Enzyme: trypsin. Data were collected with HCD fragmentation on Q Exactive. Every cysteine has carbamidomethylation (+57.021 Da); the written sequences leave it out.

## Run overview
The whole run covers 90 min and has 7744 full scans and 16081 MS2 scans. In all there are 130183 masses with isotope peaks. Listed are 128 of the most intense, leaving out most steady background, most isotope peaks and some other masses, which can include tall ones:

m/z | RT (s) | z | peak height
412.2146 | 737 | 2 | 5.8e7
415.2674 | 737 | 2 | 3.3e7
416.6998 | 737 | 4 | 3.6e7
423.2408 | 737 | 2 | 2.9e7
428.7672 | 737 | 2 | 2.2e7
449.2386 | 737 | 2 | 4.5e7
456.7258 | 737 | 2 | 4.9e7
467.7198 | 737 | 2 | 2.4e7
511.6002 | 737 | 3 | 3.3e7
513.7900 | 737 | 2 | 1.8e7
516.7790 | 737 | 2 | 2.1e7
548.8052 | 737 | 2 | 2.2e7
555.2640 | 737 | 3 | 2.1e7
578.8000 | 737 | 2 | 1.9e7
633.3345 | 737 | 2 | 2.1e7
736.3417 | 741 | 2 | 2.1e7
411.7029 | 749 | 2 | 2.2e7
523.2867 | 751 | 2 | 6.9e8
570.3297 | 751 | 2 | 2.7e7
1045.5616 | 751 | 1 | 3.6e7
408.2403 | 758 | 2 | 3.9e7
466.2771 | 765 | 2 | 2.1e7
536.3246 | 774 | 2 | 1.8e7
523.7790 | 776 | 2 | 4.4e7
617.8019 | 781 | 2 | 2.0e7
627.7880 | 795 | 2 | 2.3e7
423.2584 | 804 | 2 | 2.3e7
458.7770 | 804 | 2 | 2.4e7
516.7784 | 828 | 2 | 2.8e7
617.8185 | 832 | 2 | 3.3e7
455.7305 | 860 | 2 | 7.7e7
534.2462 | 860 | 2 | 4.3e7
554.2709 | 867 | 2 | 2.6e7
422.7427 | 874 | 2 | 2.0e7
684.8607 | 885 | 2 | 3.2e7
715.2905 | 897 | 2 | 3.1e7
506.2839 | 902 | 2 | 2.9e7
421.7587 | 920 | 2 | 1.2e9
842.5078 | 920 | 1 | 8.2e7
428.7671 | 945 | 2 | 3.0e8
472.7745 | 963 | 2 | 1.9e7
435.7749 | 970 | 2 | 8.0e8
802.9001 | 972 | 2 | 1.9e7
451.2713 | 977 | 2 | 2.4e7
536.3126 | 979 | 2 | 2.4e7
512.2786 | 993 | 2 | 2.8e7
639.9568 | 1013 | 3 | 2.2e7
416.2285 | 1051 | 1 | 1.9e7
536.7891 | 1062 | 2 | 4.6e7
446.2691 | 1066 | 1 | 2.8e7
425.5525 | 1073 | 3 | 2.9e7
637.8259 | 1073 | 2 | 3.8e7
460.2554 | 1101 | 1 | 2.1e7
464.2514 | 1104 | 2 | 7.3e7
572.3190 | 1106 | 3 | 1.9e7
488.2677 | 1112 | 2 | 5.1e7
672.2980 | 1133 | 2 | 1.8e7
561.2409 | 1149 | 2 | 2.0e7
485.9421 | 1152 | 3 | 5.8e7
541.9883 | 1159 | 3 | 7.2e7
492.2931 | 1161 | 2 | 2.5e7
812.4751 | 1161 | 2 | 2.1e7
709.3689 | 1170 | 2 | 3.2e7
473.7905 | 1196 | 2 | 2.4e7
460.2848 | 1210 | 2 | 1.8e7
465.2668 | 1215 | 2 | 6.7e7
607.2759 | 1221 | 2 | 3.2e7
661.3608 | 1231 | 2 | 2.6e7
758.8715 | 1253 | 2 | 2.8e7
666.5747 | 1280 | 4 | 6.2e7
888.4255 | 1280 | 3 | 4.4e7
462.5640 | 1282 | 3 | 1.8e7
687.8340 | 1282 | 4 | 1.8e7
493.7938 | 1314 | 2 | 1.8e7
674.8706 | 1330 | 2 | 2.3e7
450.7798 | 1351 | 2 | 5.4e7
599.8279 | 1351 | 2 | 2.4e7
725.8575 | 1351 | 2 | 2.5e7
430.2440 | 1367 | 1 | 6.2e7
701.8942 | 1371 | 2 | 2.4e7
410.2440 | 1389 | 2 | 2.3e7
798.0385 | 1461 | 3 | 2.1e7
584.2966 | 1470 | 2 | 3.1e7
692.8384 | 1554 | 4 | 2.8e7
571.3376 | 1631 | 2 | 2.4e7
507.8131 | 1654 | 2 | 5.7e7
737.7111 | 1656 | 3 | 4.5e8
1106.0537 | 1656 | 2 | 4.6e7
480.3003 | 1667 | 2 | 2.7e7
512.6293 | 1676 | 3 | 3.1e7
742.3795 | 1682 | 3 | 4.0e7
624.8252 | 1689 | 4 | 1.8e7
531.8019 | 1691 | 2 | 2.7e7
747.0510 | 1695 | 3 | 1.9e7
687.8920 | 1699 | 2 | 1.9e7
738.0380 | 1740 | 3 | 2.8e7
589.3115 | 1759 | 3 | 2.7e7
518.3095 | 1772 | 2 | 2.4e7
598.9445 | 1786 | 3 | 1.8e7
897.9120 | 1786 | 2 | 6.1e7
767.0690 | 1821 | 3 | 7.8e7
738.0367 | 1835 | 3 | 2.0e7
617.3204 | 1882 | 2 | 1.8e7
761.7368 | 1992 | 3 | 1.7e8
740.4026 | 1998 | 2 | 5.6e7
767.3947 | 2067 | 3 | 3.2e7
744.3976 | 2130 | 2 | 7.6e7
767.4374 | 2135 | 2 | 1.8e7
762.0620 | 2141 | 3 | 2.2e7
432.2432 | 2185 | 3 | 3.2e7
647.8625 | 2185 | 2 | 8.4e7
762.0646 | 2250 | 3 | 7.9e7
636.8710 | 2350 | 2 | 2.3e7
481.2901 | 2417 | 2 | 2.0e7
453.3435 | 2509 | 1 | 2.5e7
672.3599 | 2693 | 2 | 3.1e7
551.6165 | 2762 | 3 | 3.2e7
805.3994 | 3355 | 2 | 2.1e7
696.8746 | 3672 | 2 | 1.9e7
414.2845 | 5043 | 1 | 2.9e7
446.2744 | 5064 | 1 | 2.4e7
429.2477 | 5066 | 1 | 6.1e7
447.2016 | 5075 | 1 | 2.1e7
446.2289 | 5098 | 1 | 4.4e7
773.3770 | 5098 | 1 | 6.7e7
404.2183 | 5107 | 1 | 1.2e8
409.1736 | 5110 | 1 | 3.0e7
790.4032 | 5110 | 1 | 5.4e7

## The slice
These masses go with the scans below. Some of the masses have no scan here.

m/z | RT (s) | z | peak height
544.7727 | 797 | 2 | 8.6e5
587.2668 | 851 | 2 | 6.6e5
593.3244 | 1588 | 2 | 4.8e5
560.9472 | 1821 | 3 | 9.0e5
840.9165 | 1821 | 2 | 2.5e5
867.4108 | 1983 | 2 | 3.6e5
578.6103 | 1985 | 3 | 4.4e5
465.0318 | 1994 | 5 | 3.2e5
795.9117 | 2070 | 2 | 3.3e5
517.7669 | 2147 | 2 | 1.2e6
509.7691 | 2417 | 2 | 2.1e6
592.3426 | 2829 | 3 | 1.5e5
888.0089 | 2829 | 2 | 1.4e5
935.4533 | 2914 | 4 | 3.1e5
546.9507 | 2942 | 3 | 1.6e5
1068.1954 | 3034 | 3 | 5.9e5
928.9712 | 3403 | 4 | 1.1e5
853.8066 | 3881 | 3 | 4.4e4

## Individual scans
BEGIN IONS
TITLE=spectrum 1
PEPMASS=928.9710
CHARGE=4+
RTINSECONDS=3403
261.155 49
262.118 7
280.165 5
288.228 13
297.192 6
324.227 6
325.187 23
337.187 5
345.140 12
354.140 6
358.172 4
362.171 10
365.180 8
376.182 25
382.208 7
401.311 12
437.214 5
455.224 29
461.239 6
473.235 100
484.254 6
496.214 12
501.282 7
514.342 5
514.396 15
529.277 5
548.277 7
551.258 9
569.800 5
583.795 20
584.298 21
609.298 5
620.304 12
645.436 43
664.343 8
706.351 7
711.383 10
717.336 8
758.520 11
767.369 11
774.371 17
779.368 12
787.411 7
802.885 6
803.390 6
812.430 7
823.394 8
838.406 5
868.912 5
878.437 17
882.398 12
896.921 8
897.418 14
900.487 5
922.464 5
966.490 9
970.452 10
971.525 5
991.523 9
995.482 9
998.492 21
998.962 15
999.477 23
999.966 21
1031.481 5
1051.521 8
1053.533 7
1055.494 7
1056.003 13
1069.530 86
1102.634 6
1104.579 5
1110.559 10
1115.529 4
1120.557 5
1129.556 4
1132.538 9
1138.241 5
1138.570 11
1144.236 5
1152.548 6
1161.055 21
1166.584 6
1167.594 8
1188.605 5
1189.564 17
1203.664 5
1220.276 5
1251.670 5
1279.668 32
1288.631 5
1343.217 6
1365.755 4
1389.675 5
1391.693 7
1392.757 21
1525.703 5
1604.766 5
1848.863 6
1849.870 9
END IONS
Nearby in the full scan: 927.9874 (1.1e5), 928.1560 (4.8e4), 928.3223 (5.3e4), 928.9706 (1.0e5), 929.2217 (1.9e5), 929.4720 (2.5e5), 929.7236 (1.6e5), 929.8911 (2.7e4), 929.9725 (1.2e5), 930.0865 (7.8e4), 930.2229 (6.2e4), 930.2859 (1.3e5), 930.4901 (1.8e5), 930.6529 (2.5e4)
Match: FVDVIHTDAAPIIPNLGFGMSQTVGHLDFFPN[Deamidated]GGK
Chance of being right: 99%
Ion assignments: y3 = 261.155, y4 = 376.182, y5 = 473.235, y6 = 620.304, y7 = 767.369, y8 = 882.398, y9 = 995.482, y10 = 1132.538, y11 = 1189.564, y12 = 1288.631, y13 = 1389.675, y15 = 1604.766, y15^2 = 802.885, y17^2 = 896.921, y18^2 = 970.452, y19^2 = 998.962, y22^2 = 1161.055, y22^3 = 774.371, b3 = 362.171, b4 = 461.239, b6 = 711.383, b7 = 812.430, b9 = 998.492, b10 = 1069.530, b11 = 1166.584, b11^2 = 583.795, b12 = 1279.668, b13 = 1392.757, y4-H2O = 358.172, y22-NH3^2 = 1152.548, b8-H2O^2 = 455.224, b10-H2O = 1051.521, a12 = 1251.670, int. GFG = 262.118, int. PII = 324.227, int. IPN = 325.187, int. HTD = 354.140, int. PNLG = 382.208, int. PNLGF = 529.277, b11^2 iso1 = 584.298, y15^2 iso1 = 803.390, y17^2 iso1 = 897.418

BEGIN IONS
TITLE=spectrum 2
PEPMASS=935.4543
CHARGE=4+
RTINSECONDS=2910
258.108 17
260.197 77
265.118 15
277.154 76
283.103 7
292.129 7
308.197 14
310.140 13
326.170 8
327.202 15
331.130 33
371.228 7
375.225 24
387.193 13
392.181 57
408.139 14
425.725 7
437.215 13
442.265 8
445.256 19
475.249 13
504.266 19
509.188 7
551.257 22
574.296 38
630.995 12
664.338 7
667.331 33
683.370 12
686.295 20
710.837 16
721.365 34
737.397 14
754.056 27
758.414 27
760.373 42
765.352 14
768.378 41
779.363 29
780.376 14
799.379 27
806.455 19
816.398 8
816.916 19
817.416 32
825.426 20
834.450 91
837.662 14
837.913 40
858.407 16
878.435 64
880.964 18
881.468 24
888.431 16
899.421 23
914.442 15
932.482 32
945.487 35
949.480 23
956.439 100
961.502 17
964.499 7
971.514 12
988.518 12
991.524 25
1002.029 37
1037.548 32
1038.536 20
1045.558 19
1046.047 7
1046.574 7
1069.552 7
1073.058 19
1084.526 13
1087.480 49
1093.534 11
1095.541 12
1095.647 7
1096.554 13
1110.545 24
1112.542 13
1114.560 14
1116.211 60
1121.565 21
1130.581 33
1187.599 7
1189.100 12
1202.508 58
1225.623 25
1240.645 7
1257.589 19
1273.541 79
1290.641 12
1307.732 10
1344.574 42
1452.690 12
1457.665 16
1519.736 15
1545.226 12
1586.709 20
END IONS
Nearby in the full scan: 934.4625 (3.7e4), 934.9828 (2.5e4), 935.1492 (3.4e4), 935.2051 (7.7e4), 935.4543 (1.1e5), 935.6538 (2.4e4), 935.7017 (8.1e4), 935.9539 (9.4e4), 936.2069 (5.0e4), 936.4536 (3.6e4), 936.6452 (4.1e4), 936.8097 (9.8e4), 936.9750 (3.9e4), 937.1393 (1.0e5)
Match: YLDPPLHEFLPTKDEDIKELAADMGMTYEDLK at M+1
Chance of being right: 99%
Ion assignments: y2 = 260.197, y3 = 375.225, y4 = 504.266, y5 = 667.331, y6 = 768.378, y7 = 899.421, y8 = 956.439, y9 = 1087.480, y10 = 1202.508, y11 = 1273.541, y12 = 1344.574, y13 = 1457.665, y14 = 1586.709, y16^2 = 914.442, y29^3 = 1116.211, b2 = 277.154, b3 = 392.181, b9 = 1112.542, b10 = 1225.623, b20-NH3^2 = 1189.100, int. AAD = 258.108, int. PPL = 308.197, int. DPP = 310.140, int. LDP = 326.170, int. PTK = 327.202, int. IKE = 371.228, int. YED = 408.139, int. KELA = 442.265, int. PPLH = 445.256, int. TYED = 509.188, int. PPLHE = 574.296, int. PTKDED = 686.295, int. PPLHEF = 721.365, int. PLHEFL = 737.397

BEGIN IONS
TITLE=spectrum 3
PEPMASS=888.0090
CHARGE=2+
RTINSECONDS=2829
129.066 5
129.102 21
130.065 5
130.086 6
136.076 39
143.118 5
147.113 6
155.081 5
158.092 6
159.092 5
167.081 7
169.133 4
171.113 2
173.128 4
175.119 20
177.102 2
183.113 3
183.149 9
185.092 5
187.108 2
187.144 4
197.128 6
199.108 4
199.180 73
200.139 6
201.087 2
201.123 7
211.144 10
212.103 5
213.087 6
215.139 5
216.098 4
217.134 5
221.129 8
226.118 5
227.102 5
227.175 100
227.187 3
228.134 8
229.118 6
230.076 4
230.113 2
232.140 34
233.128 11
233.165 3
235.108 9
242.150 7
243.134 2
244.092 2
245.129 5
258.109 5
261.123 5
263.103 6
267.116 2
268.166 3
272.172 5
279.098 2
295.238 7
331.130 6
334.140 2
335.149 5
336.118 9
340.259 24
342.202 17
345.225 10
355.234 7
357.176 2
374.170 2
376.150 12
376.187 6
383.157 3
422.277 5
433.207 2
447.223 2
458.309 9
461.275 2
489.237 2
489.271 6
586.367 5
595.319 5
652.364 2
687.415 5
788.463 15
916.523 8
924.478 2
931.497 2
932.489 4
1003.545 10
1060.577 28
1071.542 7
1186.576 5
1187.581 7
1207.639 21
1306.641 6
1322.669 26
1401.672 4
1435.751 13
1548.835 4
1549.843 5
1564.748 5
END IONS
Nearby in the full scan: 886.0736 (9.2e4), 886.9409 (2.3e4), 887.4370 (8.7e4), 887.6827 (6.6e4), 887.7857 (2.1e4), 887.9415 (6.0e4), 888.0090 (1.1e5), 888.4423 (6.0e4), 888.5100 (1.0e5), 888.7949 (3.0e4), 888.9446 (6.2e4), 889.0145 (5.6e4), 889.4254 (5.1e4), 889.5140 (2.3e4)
Match: IIILDFGSQTTQLIGR
Chance of being right: 99%
Ion assignments: y1 = 175.119, y2 = 232.140, y3 = 345.225, y4 = 458.309, y5 = 586.367, y6 = 687.415, y7 = 788.463, y8 = 916.523, y9 = 1003.545, y10 = 1060.577, y11 = 1207.639, y12 = 1322.669, y13 = 1435.751, y14 = 1548.835, b2 = 227.175, b3 = 340.259, y1-NH3 = 158.092, y11-H2O^2 = 595.319, a2 = 199.180, int. IG-CO = 143.118, int. IG = 171.113, int. LD-CO = 201.123, int. QT-H2O = 212.103, int. SQ = 216.098, int. LD = 229.118, int. QT = 230.113, int. DF-CO = 235.108, int. QL = 242.150, int. DF = 263.103, int. ILD = 342.202, int. QLI = 355.234, int. GSQT = 374.170, int. LDF = 376.187, int. LDFG = 433.207, int. ILDF = 489.271, y14 iso1 = 1549.843

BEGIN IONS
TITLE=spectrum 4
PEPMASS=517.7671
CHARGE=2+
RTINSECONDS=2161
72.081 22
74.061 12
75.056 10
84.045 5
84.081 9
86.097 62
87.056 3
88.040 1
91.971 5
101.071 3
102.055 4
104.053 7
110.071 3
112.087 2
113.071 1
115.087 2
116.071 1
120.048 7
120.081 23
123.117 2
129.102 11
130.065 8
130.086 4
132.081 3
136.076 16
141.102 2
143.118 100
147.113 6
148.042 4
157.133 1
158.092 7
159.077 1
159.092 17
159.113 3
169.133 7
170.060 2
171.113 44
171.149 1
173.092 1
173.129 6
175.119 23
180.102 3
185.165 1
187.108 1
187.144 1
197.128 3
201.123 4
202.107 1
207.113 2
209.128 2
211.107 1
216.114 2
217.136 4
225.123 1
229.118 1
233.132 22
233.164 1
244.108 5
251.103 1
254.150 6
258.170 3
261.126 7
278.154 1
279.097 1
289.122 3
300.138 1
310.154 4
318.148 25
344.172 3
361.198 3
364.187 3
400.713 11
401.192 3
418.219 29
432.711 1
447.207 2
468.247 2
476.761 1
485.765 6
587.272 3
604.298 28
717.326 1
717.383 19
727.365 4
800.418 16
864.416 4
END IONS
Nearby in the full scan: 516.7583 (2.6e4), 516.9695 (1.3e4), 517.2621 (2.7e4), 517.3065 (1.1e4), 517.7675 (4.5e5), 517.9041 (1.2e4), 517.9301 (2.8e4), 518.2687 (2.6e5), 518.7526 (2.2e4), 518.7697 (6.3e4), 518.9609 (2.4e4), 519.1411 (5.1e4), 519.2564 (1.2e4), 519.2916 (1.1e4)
Match: GIM[Oxidation]LWGWR
Chance of being right: 99%
Ion assignments: y1 = 175.119, y2 = 361.198, y3 = 418.219, y4 = 604.298, y5 = 717.383, y6 = 864.416, y6^2 = 432.711, b2 = 171.113, b3 = 318.148, y1-NH3 = 158.092, y2-NH3 = 344.172, y3-NH3 = 401.192, y4-NH3 = 587.272, y6-CH4SO = 800.418, y6-CH4SO^2 = 400.713, b3-CH4SO = 254.150, b3-H2O = 300.138, a2 = 143.118, parent-CH4SO^2 = 485.765, int. WG-CO = 216.114, int. IM[Oxidation]-CO = 233.132, int. WG = 244.108, int. IM[Oxidation] = 261.126, int. M[Oxidation]LW = 447.207, imm(L/I) = 86.097, imm(M) = 104.053, imm(R-NH3) = 112.087, imm(W) = 159.092

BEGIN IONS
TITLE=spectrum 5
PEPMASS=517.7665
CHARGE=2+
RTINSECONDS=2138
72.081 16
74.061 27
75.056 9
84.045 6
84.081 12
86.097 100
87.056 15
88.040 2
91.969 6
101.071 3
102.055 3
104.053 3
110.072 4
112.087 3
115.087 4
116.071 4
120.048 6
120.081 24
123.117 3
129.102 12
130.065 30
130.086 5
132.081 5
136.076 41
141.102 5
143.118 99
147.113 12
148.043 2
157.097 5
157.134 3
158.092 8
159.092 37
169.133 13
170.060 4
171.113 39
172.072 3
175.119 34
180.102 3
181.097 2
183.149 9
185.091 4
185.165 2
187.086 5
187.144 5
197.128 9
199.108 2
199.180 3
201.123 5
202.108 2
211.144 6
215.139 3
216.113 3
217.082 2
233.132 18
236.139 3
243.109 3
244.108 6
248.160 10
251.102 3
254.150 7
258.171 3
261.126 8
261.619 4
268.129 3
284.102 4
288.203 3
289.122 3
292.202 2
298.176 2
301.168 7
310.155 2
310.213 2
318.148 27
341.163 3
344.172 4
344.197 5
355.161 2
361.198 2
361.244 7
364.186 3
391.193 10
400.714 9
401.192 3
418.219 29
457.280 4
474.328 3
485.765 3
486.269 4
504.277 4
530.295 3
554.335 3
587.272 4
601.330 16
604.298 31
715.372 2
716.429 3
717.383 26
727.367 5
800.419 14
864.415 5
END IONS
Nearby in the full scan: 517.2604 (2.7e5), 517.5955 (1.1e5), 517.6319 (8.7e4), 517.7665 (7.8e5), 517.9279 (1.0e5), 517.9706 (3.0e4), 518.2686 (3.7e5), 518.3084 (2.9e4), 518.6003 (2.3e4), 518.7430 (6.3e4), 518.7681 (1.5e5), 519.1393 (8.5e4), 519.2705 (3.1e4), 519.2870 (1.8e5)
Same precursor as scan 4 and at about the same time. The peaks in common include that scan's b2, b3, y1, y2, y3, y4, y5 and y6.
Match: GIM[Oxidation]LWGWR
Chance of being right: 99%
Ion assignments: y1 = 175.119, y2 = 361.198, y3 = 418.219, y4 = 604.298, y5 = 717.383, y6 = 864.415, b2 = 171.113, b3 = 318.148, y1-NH3 = 158.092, y2-NH3 = 344.172, y3-NH3 = 401.192, y4-NH3 = 587.272, y6-CH4SO = 800.419, b3-CH4SO = 254.150, a2 = 143.118, parent-CH4SO^2 = 485.765, int. WG-CO = 216.113, int. IM[Oxidation]-CO = 233.132, int. WG = 244.108, int. IM[Oxidation] = 261.126, imm(L/I) = 86.097, imm(M) = 104.053, imm(R-NH3) = 112.087, imm(W) = 159.092, parent-CH4SO^2 iso1 = 486.269

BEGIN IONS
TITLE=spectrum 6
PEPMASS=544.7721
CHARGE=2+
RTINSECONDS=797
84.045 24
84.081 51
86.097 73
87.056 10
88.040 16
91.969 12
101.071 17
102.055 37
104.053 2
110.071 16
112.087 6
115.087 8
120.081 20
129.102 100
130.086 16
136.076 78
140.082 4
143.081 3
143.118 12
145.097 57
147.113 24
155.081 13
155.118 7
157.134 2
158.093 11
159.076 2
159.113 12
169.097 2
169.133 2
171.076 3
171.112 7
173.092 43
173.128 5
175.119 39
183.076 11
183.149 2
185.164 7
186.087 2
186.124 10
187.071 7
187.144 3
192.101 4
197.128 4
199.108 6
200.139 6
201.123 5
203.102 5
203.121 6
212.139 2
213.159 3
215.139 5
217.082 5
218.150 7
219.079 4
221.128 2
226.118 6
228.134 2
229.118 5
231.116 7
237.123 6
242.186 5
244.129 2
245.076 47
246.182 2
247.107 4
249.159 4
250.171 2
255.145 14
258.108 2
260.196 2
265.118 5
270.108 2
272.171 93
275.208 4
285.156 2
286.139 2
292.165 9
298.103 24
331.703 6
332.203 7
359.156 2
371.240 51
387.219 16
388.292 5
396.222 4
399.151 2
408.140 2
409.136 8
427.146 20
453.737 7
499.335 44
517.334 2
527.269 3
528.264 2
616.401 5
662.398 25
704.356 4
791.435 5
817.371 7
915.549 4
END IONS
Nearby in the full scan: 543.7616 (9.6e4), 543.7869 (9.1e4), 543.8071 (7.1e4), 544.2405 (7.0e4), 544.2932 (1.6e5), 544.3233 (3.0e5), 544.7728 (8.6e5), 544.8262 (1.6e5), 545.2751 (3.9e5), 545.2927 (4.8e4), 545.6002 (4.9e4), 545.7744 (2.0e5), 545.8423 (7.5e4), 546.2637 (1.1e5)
Match: [Gln->pyro-Glu]-QADEYKVPR
Chance of being right: 99%
Ion assignments: y1 = 175.119, y2 = 272.171, y3 = 371.240, y4 = 499.335, y4^2 = 250.171, y5 = 662.398, y5^2 = 331.703, y6 = 791.435, y6^2 = 396.222, y7^2 = 453.737, b2 = 183.076, b3 = 298.103, b4 = 427.146, b7 = 817.371, y1-NH3 = 158.093, y2-NH3 = 255.145, y6-H2O^2 = 387.219, b4-H2O = 409.136, a1 = 84.045, a2 = 155.081, a3 = 270.108, a4 = 399.151, int. DEY = 408.140, imm(K-NH3) = 84.081, imm(D) = 88.040, imm(Q) = 101.071, imm(E) = 102.055, imm(R-NH3) = 112.087, imm(Y) = 136.076

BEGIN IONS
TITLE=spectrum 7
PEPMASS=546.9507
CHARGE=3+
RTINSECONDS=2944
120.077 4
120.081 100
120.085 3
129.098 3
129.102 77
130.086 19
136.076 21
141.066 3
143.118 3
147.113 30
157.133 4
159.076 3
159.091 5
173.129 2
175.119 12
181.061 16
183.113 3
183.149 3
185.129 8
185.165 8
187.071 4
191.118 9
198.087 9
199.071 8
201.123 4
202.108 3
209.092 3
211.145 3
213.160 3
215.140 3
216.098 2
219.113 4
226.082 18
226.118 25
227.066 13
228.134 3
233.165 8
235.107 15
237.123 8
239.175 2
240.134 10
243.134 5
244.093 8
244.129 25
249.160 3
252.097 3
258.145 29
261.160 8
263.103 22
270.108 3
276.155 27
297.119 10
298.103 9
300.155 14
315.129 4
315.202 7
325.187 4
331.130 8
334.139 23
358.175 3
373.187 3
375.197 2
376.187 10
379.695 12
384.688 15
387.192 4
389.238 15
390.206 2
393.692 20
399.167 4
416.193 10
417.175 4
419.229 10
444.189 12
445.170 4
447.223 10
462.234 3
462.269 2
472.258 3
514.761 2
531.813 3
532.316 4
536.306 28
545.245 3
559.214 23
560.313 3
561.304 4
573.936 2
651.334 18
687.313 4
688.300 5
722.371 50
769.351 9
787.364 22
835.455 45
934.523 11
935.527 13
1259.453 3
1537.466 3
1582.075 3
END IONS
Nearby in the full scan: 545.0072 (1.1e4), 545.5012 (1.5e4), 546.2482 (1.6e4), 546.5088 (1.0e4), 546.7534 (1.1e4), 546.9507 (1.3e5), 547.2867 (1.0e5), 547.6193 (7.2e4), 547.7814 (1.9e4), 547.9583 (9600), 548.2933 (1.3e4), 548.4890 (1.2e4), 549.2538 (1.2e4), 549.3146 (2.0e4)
Match: QDAFDKVLADFLEK
Chance of being right: 99%
Ion assignments: y1 = 147.113, y2 = 276.155, y3 = 389.238, y4 = 536.306, y5 = 651.334, y6 = 722.371, y7 = 835.455, y8 = 934.523, y9^2 = 531.813, b2 = 244.093, b3 = 315.129, y1-H2O = 129.102, y1-NH3 = 130.086, y2-H2O = 258.145, b2-H2O = 226.082, b2-NH3 = 227.066, b3-H2O = 297.119, b3-NH3 = 298.103, b4-H2O = 444.189, b4-NH3 = 445.170, b5-H2O = 559.214, b6-H2O = 687.313, b7-NH3 = 787.364, b7-H2O^2 = 393.692, a2 = 216.098, int. LA-CO = 157.133, int. DA-CO = 159.076, int. LA = 185.129, int. VL-CO = 185.165, int. DA = 187.071, int. AF-CO = 191.118, int. VL = 213.160, int. LE-CO = 215.140, int. AF = 219.113, int. FL-CO = 233.165, int. FD-CO = 235.107, int. LE = 243.134, int. DK = 244.129, int. FL = 261.160, int. FD = 263.103, int. LAD = 300.155, int. DAF = 334.139, int. DFL = 376.187, int. LADF = 447.223, int. AFDK = 462.234, imm(F) = 120.081, y8 iso1 = 935.527

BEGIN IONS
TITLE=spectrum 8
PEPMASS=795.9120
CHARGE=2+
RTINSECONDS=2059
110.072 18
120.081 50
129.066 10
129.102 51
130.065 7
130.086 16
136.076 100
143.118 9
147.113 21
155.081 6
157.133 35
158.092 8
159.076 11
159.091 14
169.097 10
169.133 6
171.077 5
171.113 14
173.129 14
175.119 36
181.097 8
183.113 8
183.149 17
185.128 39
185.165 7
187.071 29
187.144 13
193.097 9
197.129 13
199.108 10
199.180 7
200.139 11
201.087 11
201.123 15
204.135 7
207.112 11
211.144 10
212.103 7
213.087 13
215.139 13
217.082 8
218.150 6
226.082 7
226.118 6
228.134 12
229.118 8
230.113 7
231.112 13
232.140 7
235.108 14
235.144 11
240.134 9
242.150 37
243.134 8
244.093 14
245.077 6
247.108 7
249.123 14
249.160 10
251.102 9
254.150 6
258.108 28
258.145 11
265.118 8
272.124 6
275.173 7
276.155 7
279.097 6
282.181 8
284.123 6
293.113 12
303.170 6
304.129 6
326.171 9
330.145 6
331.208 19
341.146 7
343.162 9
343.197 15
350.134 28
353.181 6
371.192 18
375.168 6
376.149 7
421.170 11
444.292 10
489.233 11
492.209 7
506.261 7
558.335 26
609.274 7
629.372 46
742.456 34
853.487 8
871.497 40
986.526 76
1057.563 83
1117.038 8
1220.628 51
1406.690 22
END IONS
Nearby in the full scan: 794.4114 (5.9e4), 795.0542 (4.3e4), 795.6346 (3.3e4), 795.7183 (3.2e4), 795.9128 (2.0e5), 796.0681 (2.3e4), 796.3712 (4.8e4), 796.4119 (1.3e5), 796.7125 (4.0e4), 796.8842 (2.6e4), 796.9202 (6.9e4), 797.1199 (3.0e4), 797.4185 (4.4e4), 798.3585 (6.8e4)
Match: LAGEYADELANLGVR
Chance of being right: 99%
Ion assignments: y1 = 175.119, y3 = 331.208, y4 = 444.292, y5 = 558.335, y6 = 629.372, y7 = 742.456, y8 = 871.497, y9 = 986.526, y10 = 1057.563, y11 = 1220.628, y13 = 1406.690, b2 = 185.128, b3 = 242.150, b4 = 371.192, y1-NH3 = 158.092, y8-H2O = 853.487, b4-H2O = 353.181, a2 = 157.133, a4 = 343.197, int. AG = 129.066, int. LG-CO = 143.118, int. GE-CO = 159.076, int. LG = 171.113, int. GE = 187.071, int. NL-CO = 200.139, int. YA-CO = 207.112, int. EL-CO = 215.139, int. DE-CO = 217.082, int. NL = 228.134, int. YA = 235.108, int. EL = 243.134, int. DE = 245.077, int. AGE = 258.108, int. EY-CO = 265.118, int. EY = 293.113, int. GEY = 350.134, int. AGEY = 421.170, imm(Y) = 136.076

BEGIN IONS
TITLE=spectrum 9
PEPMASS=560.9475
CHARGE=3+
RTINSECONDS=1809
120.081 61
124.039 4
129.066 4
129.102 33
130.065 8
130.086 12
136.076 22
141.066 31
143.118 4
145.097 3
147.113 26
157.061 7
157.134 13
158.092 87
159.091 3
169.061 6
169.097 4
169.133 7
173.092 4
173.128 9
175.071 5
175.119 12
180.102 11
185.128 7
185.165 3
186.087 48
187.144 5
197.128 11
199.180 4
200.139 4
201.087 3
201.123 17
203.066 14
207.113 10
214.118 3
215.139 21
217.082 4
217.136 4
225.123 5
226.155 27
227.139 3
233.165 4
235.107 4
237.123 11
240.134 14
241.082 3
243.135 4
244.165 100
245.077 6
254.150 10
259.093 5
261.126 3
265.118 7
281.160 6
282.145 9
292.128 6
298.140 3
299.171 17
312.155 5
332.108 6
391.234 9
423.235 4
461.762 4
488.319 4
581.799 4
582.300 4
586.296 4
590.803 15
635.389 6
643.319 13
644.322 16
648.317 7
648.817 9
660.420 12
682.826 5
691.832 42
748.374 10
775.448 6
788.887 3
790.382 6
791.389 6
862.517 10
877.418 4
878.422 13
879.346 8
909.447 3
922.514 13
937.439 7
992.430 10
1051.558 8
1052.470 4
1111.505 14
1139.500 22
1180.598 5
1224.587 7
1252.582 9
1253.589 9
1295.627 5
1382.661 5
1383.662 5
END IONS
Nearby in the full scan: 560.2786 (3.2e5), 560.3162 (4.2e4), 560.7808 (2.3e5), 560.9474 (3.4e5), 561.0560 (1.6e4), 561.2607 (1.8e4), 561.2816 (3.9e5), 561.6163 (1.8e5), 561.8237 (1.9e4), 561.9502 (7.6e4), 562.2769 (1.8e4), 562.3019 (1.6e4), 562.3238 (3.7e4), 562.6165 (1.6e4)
Match: NALSDEEFDRLFPK
Chance of being right: 99%
Ion assignments: y1 = 147.113, y2 = 244.165, y3 = 391.234, y5 = 660.420, y6 = 775.448, y7 = 922.514, y7^2 = 461.762, y8 = 1051.558, y9 = 1180.598, y9^2 = 590.803, y10 = 1295.627, y10^2 = 648.317, y11 = 1382.661, y11^2 = 691.832, y12^2 = 748.374, b2 = 186.087, b3 = 299.171, y1-H2O = 129.102, y1-NH3 = 130.086, y2-H2O = 226.155, y2-NH3 = 227.139, y9-H2O^2 = 581.799, y11-H2O^2 = 682.826, b2-NH3 = 169.061, b3-H2O = 281.160, b3-NH3 = 282.145, a2 = 158.092, int. AL-CO = 157.134, int. LS-CO = 173.128, int. SD-CO = 175.071, int. AL = 185.128, int. LS = 201.123, int. SD = 203.066, int. DE-CO = 217.082, int. EE-H2O = 241.082, int. DE = 245.077, int. EE = 259.093, int. SDE = 332.108, imm(F) = 120.081, y9-H2O^2 iso1 = 582.300, y10^2 iso1 = 648.817, y11 iso1 = 1383.662

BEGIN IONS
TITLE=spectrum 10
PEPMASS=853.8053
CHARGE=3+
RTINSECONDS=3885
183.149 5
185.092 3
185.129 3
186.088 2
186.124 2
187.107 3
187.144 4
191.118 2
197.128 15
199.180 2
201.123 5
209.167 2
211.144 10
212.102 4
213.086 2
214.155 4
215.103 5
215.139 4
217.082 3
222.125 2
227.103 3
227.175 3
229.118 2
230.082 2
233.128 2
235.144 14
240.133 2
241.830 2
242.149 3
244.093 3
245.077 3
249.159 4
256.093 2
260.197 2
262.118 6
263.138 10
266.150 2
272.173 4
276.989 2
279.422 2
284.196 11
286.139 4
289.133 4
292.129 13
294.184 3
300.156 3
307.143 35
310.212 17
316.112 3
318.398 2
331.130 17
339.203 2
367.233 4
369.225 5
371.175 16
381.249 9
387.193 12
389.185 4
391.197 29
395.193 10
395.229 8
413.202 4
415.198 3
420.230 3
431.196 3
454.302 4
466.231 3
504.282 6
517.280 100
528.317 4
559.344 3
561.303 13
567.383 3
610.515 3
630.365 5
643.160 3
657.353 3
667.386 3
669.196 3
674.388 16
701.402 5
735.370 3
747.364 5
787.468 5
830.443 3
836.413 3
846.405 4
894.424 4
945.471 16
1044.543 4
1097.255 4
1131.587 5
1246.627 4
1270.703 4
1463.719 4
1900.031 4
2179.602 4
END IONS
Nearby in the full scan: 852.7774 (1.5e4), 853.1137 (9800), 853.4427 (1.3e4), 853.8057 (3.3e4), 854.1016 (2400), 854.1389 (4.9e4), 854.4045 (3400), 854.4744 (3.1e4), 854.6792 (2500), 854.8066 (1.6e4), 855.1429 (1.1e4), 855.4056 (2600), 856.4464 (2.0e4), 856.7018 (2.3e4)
Match: VYQIGIIPVIAFNSVDEALPLCK
Chance of being right: 99%
Ion assignments: y2 = 307.143, y3 = 420.230, y4 = 517.280, y5 = 630.365, y6 = 701.402, y7 = 830.443, y8 = 945.471, y9 = 1044.543, y13 = 1463.719, b2 = 263.138, b3 = 391.197, b4 = 504.282, b5 = 561.303, b6 = 674.388, b7 = 787.468, y2-H2O = 289.133, a2 = 235.144, int. IP-CO = 183.149, int. IA = 185.129, int. SV = 187.107, int. PV = 197.128, int. II-CO = 199.180, int. IP = 211.144, int. QI-CO = 214.155, int. VD = 215.103, int. DE-CO = 217.082, int. II = 227.175, int. QI = 242.149, int. DE = 245.077, int. FN = 262.118, int. IGI = 284.196, int. YQ = 292.129, int. IPV = 310.212, int. DEA = 316.112, int. PLC = 371.175, int. GIIP = 381.249, int. PVIAF = 528.317

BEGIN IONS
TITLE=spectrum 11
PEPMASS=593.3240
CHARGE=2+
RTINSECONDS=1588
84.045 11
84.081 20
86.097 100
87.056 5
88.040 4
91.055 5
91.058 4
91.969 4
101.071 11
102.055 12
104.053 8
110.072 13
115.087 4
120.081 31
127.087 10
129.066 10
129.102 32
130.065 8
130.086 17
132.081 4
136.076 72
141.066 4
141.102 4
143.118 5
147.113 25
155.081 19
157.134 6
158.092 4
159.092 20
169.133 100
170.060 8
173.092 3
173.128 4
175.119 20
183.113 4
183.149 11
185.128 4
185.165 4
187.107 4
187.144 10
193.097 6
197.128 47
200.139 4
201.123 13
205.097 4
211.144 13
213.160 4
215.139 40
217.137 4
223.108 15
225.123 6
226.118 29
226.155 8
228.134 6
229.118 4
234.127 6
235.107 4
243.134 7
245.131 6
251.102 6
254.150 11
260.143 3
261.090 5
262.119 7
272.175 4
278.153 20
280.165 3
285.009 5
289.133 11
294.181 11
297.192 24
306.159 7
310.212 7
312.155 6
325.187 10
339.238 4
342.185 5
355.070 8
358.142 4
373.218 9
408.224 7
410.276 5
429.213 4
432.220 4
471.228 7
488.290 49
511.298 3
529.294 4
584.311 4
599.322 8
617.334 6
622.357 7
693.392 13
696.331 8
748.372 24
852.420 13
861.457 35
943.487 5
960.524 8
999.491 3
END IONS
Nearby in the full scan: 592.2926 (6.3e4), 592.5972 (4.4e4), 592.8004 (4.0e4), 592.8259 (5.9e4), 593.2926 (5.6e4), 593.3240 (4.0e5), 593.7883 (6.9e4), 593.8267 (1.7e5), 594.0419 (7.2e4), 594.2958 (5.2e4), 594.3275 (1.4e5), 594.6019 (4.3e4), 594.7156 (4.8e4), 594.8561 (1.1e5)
Match: AGPVLMEPIMK
Chance of being right: 99%
Ion assignments: y1 = 147.113, y2 = 278.153, y4 = 488.290, y5 = 617.334, y6 = 748.372, y7 = 861.457, y8 = 960.524, y9^2 = 529.294, b2 = 129.066, b3 = 226.118, b4 = 325.187, y1-H2O = 129.102, y1-NH3 = 130.086, y2-H2O = 260.143, y5-H2O = 599.322, a2 = 101.071, a4 = 297.192, parent-H2O^2 = 584.311, int. GPV = 254.150, int. PVL = 310.212, int. PIM = 342.185, int. MEP = 358.142, int. LMEP = 471.228, imm(E-H2O) = 84.045, imm(K-NH3) = 84.081, imm(L/I) = 86.097, imm(E) = 102.055, imm(M) = 104.053

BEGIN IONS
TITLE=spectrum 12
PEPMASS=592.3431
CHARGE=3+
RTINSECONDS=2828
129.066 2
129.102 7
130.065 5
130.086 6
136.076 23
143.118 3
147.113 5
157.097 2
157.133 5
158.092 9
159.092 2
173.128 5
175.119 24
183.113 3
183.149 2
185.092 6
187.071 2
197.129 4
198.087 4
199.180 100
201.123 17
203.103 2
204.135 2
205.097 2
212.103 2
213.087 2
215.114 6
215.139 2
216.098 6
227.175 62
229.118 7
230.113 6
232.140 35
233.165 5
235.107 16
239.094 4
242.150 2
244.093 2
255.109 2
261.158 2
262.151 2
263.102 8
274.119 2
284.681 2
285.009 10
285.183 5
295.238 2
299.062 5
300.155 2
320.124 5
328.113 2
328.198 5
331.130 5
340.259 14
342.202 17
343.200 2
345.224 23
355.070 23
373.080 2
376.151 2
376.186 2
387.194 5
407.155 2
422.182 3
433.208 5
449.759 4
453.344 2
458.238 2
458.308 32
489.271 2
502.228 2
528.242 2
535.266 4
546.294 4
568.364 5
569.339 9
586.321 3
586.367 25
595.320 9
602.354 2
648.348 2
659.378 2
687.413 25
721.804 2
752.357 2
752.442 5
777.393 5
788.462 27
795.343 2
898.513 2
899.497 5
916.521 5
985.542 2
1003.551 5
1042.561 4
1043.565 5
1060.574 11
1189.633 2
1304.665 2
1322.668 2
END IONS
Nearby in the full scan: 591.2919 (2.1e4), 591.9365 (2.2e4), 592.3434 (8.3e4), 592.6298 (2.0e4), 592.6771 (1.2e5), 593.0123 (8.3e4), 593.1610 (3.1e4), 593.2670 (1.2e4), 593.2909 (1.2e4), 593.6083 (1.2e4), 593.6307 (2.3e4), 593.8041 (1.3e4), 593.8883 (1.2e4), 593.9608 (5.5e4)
The same neutral mass as scan 3, in a different charge state and at about the same time. Shared peaks include that scan's y4, y5, y6, y7, y8, y9, y10 and y12.
Match: IIILDFGSQTTQLIGR
Chance of being right: 99%
Ion assignments: y1 = 175.119, y2 = 232.140, y3 = 345.224, y4 = 458.308, y5 = 586.367, y6 = 687.413, y7 = 788.462, y8 = 916.521, y9 = 1003.551, y10 = 1060.574, y12 = 1322.668, b2 = 227.175, b3 = 340.259, b4 = 453.344, y1-NH3 = 158.092, y2-NH3 = 215.114, y3-NH3 = 328.198, y5-NH3 = 569.339, y8-H2O = 898.513, y8-NH3 = 899.497, y8-H2O^2 = 449.759, y9-H2O = 985.542, y10-H2O = 1042.561, y11-H2O^2 = 595.320, y12-H2O = 1304.665, a2 = 199.180, int. TT-H2O = 185.092, int. SQ-H2O = 198.087, int. LD-CO = 201.123, int. TT = 203.103, int. FG = 205.097, int. QT-H2O = 212.103, int. SQ = 216.098, int. LD = 229.118, int. QT = 230.113, int. DF-CO = 235.107, int. QL = 242.150, int. DF = 263.102, int. DFG = 320.124, int. ILD = 342.202, int. TQL = 343.200, int. LDF = 376.186, int. DFGS = 407.155, int. LDFG = 433.208, int. ILDF = 489.271, y10-H2O iso1 = 1043.565

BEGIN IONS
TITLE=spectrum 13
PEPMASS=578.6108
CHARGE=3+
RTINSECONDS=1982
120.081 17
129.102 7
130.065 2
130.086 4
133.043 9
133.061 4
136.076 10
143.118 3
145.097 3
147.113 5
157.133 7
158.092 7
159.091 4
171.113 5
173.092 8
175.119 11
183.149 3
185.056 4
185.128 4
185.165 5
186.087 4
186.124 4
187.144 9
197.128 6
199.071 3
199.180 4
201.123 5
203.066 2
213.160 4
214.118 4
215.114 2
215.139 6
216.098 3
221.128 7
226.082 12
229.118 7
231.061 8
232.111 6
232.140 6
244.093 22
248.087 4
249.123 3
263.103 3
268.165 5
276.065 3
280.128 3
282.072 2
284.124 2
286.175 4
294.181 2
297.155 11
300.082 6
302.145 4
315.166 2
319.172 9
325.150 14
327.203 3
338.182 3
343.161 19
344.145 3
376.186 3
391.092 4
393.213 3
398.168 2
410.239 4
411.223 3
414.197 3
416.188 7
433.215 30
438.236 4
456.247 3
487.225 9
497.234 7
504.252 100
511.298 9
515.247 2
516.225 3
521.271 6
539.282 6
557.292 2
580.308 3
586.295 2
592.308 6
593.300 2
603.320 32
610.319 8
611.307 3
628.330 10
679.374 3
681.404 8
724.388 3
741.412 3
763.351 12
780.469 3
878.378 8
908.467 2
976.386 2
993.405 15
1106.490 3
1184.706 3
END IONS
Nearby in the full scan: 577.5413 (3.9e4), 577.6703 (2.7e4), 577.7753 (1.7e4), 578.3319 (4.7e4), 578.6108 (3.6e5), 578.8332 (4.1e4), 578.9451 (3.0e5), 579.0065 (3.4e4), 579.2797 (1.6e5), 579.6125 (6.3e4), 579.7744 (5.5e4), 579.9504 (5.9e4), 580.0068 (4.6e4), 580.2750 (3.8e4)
Match: ENVITAIDDCVANSGR
Chance of being right: 99%
Ion assignments: y1 = 175.119, y2 = 232.140, y3 = 319.172, y4 = 433.215, y5 = 504.252, y6 = 603.320, y7 = 763.351, y8 = 878.378, y9 = 993.405, y10 = 1106.490, b2 = 244.093, b3 = 343.161, b4 = 456.247, b5 = 557.292, b6 = 628.330, b7 = 741.412, y1-NH3 = 158.092, y2-NH3 = 215.114, y3-NH3 = 302.145, y4-NH3 = 416.188, y5-NH3 = 487.225, y6-NH3 = 586.295, y9-NH3 = 976.386, b2-H2O = 226.082, b3-H2O = 325.150, b4-H2O = 438.236, b5-H2O = 539.282, b6-H2O = 610.319, b6-NH3 = 611.307, b7-NH3 = 724.388, a2 = 216.098, a3 = 315.166, int. VA-CO = 143.118, int. TA-CO = 145.097, int. AI-CO = 157.133, int. VA = 171.113, int. TA = 173.092, int. AI = 185.128, int. VI-CO = 185.165, int. AN = 186.087, int. NV-CO = 186.124, int. IT-CO = 187.144, int. IT-H2O = 197.128, int. ID-CO = 201.123, int. DD-CO = 203.066, int. VI = 213.160, int. NV = 214.118, int. IT = 215.139, int. ID = 229.118, int. DD = 231.061, int. ITA-H2O = 268.165, int. DC = 276.065, int. ITA = 286.175, int. NVI = 327.203, int. IDD = 344.145, int. DDC = 391.092, imm(C(cam)) = 133.043

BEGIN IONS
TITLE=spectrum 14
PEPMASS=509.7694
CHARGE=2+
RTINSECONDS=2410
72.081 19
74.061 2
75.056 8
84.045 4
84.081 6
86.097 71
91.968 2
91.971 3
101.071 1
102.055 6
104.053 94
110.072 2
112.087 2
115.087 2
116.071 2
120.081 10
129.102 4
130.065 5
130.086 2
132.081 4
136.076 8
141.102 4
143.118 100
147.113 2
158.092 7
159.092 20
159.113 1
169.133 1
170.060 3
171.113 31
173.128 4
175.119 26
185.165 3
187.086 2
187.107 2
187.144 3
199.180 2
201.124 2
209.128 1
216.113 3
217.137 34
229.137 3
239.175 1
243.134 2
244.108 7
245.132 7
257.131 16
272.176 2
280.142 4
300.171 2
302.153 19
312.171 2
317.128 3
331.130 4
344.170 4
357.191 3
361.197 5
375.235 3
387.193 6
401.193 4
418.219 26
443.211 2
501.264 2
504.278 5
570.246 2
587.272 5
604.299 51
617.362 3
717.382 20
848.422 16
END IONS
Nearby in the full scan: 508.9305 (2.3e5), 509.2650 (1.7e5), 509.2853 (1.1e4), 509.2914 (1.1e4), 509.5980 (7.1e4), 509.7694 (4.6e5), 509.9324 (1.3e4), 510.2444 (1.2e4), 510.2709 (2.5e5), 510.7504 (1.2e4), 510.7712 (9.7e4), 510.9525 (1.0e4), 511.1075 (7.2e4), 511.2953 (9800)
Compared with scan 5, the neutral mass is about 15.99 Da lighter. The peaks in common include scan 5's b2, y1, y2, y3, y4 and y5. Shifted by that mass: scan 5's b3 to 302.153, y6 to 848.422.
Match: GIMLWGWR
Chance of being right: 99%
Ion assignments: y1 = 175.119, y2 = 361.197, y3 = 418.219, y4 = 604.299, y5 = 717.382, y6 = 848.422, b2 = 171.113, b3 = 302.153, y1-NH3 = 158.092, y2-NH3 = 344.170, y3-NH3 = 401.193, y4-NH3 = 587.272, a2 = 143.118, int. WG-CO = 216.113, int. IM-CO = 217.137, int. WG = 244.108, int. IM = 245.132, int. LW-CO = 272.176, int. LW = 300.171, int. LWG = 357.191, imm(L/I) = 86.097, imm(M) = 104.053, imm(R-NH3) = 112.087, imm(W) = 159.092

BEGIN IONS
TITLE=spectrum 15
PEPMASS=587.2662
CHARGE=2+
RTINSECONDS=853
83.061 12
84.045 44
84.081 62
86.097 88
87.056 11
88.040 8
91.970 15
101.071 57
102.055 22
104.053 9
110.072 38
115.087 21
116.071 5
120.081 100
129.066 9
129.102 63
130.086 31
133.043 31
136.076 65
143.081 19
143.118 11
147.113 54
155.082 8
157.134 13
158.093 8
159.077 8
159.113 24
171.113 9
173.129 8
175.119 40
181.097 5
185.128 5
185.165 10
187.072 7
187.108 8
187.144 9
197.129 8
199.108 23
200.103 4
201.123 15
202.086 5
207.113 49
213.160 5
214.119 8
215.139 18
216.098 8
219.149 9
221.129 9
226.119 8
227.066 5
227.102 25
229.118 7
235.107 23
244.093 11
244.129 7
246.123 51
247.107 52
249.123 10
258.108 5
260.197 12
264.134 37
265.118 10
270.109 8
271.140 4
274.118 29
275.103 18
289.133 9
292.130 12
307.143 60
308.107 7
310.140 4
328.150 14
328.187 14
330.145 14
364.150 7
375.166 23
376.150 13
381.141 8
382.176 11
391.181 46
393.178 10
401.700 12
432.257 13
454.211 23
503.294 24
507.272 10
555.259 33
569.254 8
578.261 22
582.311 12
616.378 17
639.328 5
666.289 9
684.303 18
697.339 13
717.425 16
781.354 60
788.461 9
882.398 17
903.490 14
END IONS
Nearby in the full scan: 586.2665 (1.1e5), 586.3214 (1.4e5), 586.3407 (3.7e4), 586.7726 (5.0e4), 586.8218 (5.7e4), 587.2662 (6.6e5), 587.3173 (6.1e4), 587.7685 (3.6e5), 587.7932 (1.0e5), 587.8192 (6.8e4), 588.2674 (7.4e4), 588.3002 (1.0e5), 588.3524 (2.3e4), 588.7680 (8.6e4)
Match: QYTPETFCK
Chance of being right: 99%
Ion assignments: y1 = 147.113, y2 = 307.143, y3 = 454.211, y4 = 555.259, y5 = 684.303, y6 = 781.354, y6^2 = 391.181, y7 = 882.398, b2 = 292.130, b3 = 393.178, y1-H2O = 129.102, y1-NH3 = 130.086, y2-H2O = 289.133, y5-H2O = 666.289, y6-H2O^2 = 382.176, b2-H2O = 274.118, b2-NH3 = 275.103, b3-H2O = 375.166, b3-NH3 = 376.150, a1 = 101.071, a2 = 264.134, parent-H2O^2 = 578.261, int. TPE-H2O = 310.140, int. TPE = 328.150, imm(E-H2O) = 84.045, imm(K-NH3) = 84.081, imm(E) = 102.055, imm(F) = 120.081, imm(C(cam)) = 133.043, imm(Y) = 136.076

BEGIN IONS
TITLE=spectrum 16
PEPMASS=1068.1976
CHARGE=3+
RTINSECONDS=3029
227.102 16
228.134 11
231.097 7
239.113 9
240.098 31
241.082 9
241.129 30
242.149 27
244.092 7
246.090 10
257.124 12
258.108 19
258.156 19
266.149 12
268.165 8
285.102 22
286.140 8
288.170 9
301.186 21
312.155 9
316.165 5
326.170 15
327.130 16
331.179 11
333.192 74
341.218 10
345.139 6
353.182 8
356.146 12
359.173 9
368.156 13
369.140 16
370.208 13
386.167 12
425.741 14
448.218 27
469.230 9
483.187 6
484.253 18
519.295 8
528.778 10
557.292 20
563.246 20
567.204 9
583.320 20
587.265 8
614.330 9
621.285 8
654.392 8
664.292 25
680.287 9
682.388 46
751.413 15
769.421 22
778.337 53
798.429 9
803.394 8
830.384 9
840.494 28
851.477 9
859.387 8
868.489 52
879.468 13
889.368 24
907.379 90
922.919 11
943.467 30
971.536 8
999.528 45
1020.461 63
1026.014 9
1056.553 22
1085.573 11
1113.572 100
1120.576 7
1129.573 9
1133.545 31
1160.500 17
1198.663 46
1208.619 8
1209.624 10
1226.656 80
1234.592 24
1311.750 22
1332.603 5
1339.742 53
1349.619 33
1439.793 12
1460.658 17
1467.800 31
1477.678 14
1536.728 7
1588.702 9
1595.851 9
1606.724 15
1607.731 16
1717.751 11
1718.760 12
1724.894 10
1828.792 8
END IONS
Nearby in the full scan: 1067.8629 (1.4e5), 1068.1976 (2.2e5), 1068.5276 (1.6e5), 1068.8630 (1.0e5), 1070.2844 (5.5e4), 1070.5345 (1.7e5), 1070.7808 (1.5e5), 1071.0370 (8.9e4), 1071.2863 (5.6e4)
Match: TRPEVVSVMGGILQQEQDTLIENTDDWK at M+1
Chance of being right: 99%
Ion assignments: y2 = 333.192, y3 = 448.218, y4 = 563.246, y5 = 664.292, y6 = 778.337, y7 = 907.379, y8 = 1020.461, y9 = 1133.545, y10 = 1234.592, y11 = 1349.619, y12 = 1477.678, y13 = 1606.724, b2 = 258.156, b4 = 484.253, b5 = 583.320, b6 = 682.388, b7 = 769.421, b8 = 868.489, b9 = 999.528, b10 = 1056.553, b10^2 = 528.778, b11 = 1113.572, b11^2 = 557.292, b12 = 1226.656, b13 = 1339.742, b14 = 1467.800, b15 = 1595.851, b15^2 = 798.429, b16 = 1724.894, y2-NH3 = 316.165, y7-H2O = 889.368, y11-NH3 = 1332.603, y12-NH3 = 1460.658, y13-H2O = 1588.702, y14-NH3 = 1717.751, y14-NH3^2 = 859.387, y15-H2O^2 = 922.919, b2-NH3 = 241.129, b7-H2O = 751.413, b8-H2O^2 = 425.741, b12-NH3 = 1209.624, b19-H2O^2 = 1026.014, a6 = 654.392, a8 = 840.494, a9 = 971.536, a11 = 1085.573, a12 = 1198.663, a13 = 1311.750, a14 = 1439.793, int. PE = 227.102, int. GGI = 228.134, int. QE-H2O = 240.098, int. LQ = 242.149, int. QD = 244.092, int. MGG = 246.090, int. QQ = 257.124, int. QE = 258.108, int. PEV = 326.170, int. QDT-H2O = 327.130, int. GGIL = 341.218, int. QDT = 345.139, int. MGGI = 359.173, int. QQE-H2O = 368.156, int. LQQ = 370.208, int. QQE = 386.167, y13 iso1 = 1607.731, y14-NH3 iso1 = 1718.760

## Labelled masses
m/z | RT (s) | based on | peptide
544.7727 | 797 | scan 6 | [Gln->pyro-Glu]-QADEYKVPR
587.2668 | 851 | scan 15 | QYTPETFCK
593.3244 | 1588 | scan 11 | AGPVLMEPIMK
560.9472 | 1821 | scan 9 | NALSDEEFDRLFPK
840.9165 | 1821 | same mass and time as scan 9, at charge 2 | NALSDEEFDRLFPK
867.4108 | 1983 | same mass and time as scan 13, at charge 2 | ENVITAIDDCVANSGR
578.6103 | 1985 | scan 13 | ENVITAIDDCVANSGR
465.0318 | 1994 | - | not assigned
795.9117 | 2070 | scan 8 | LAGEYADELANLGVR
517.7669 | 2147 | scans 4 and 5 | GIM[Oxidation]LWGWR
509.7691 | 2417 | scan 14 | GIMLWGWR
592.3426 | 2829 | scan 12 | IIILDFGSQTTQLIGR
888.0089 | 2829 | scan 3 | IIILDFGSQTTQLIGR
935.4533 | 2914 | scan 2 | YLDPPLHEFLPTKDEDIKELAADMGMTYEDLK at M+1
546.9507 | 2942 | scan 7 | QDAFDKVLADFLEK
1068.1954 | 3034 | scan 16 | TRPEVVSVMGGILQQEQDTLIENTDDWK at M+1
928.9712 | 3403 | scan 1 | FVDVIHTDAAPIIPNLGFGMSQTVGHLDFFPN[Deamidated]GGK
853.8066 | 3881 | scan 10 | VYQIGIIPVIAFNSVDEALPLCK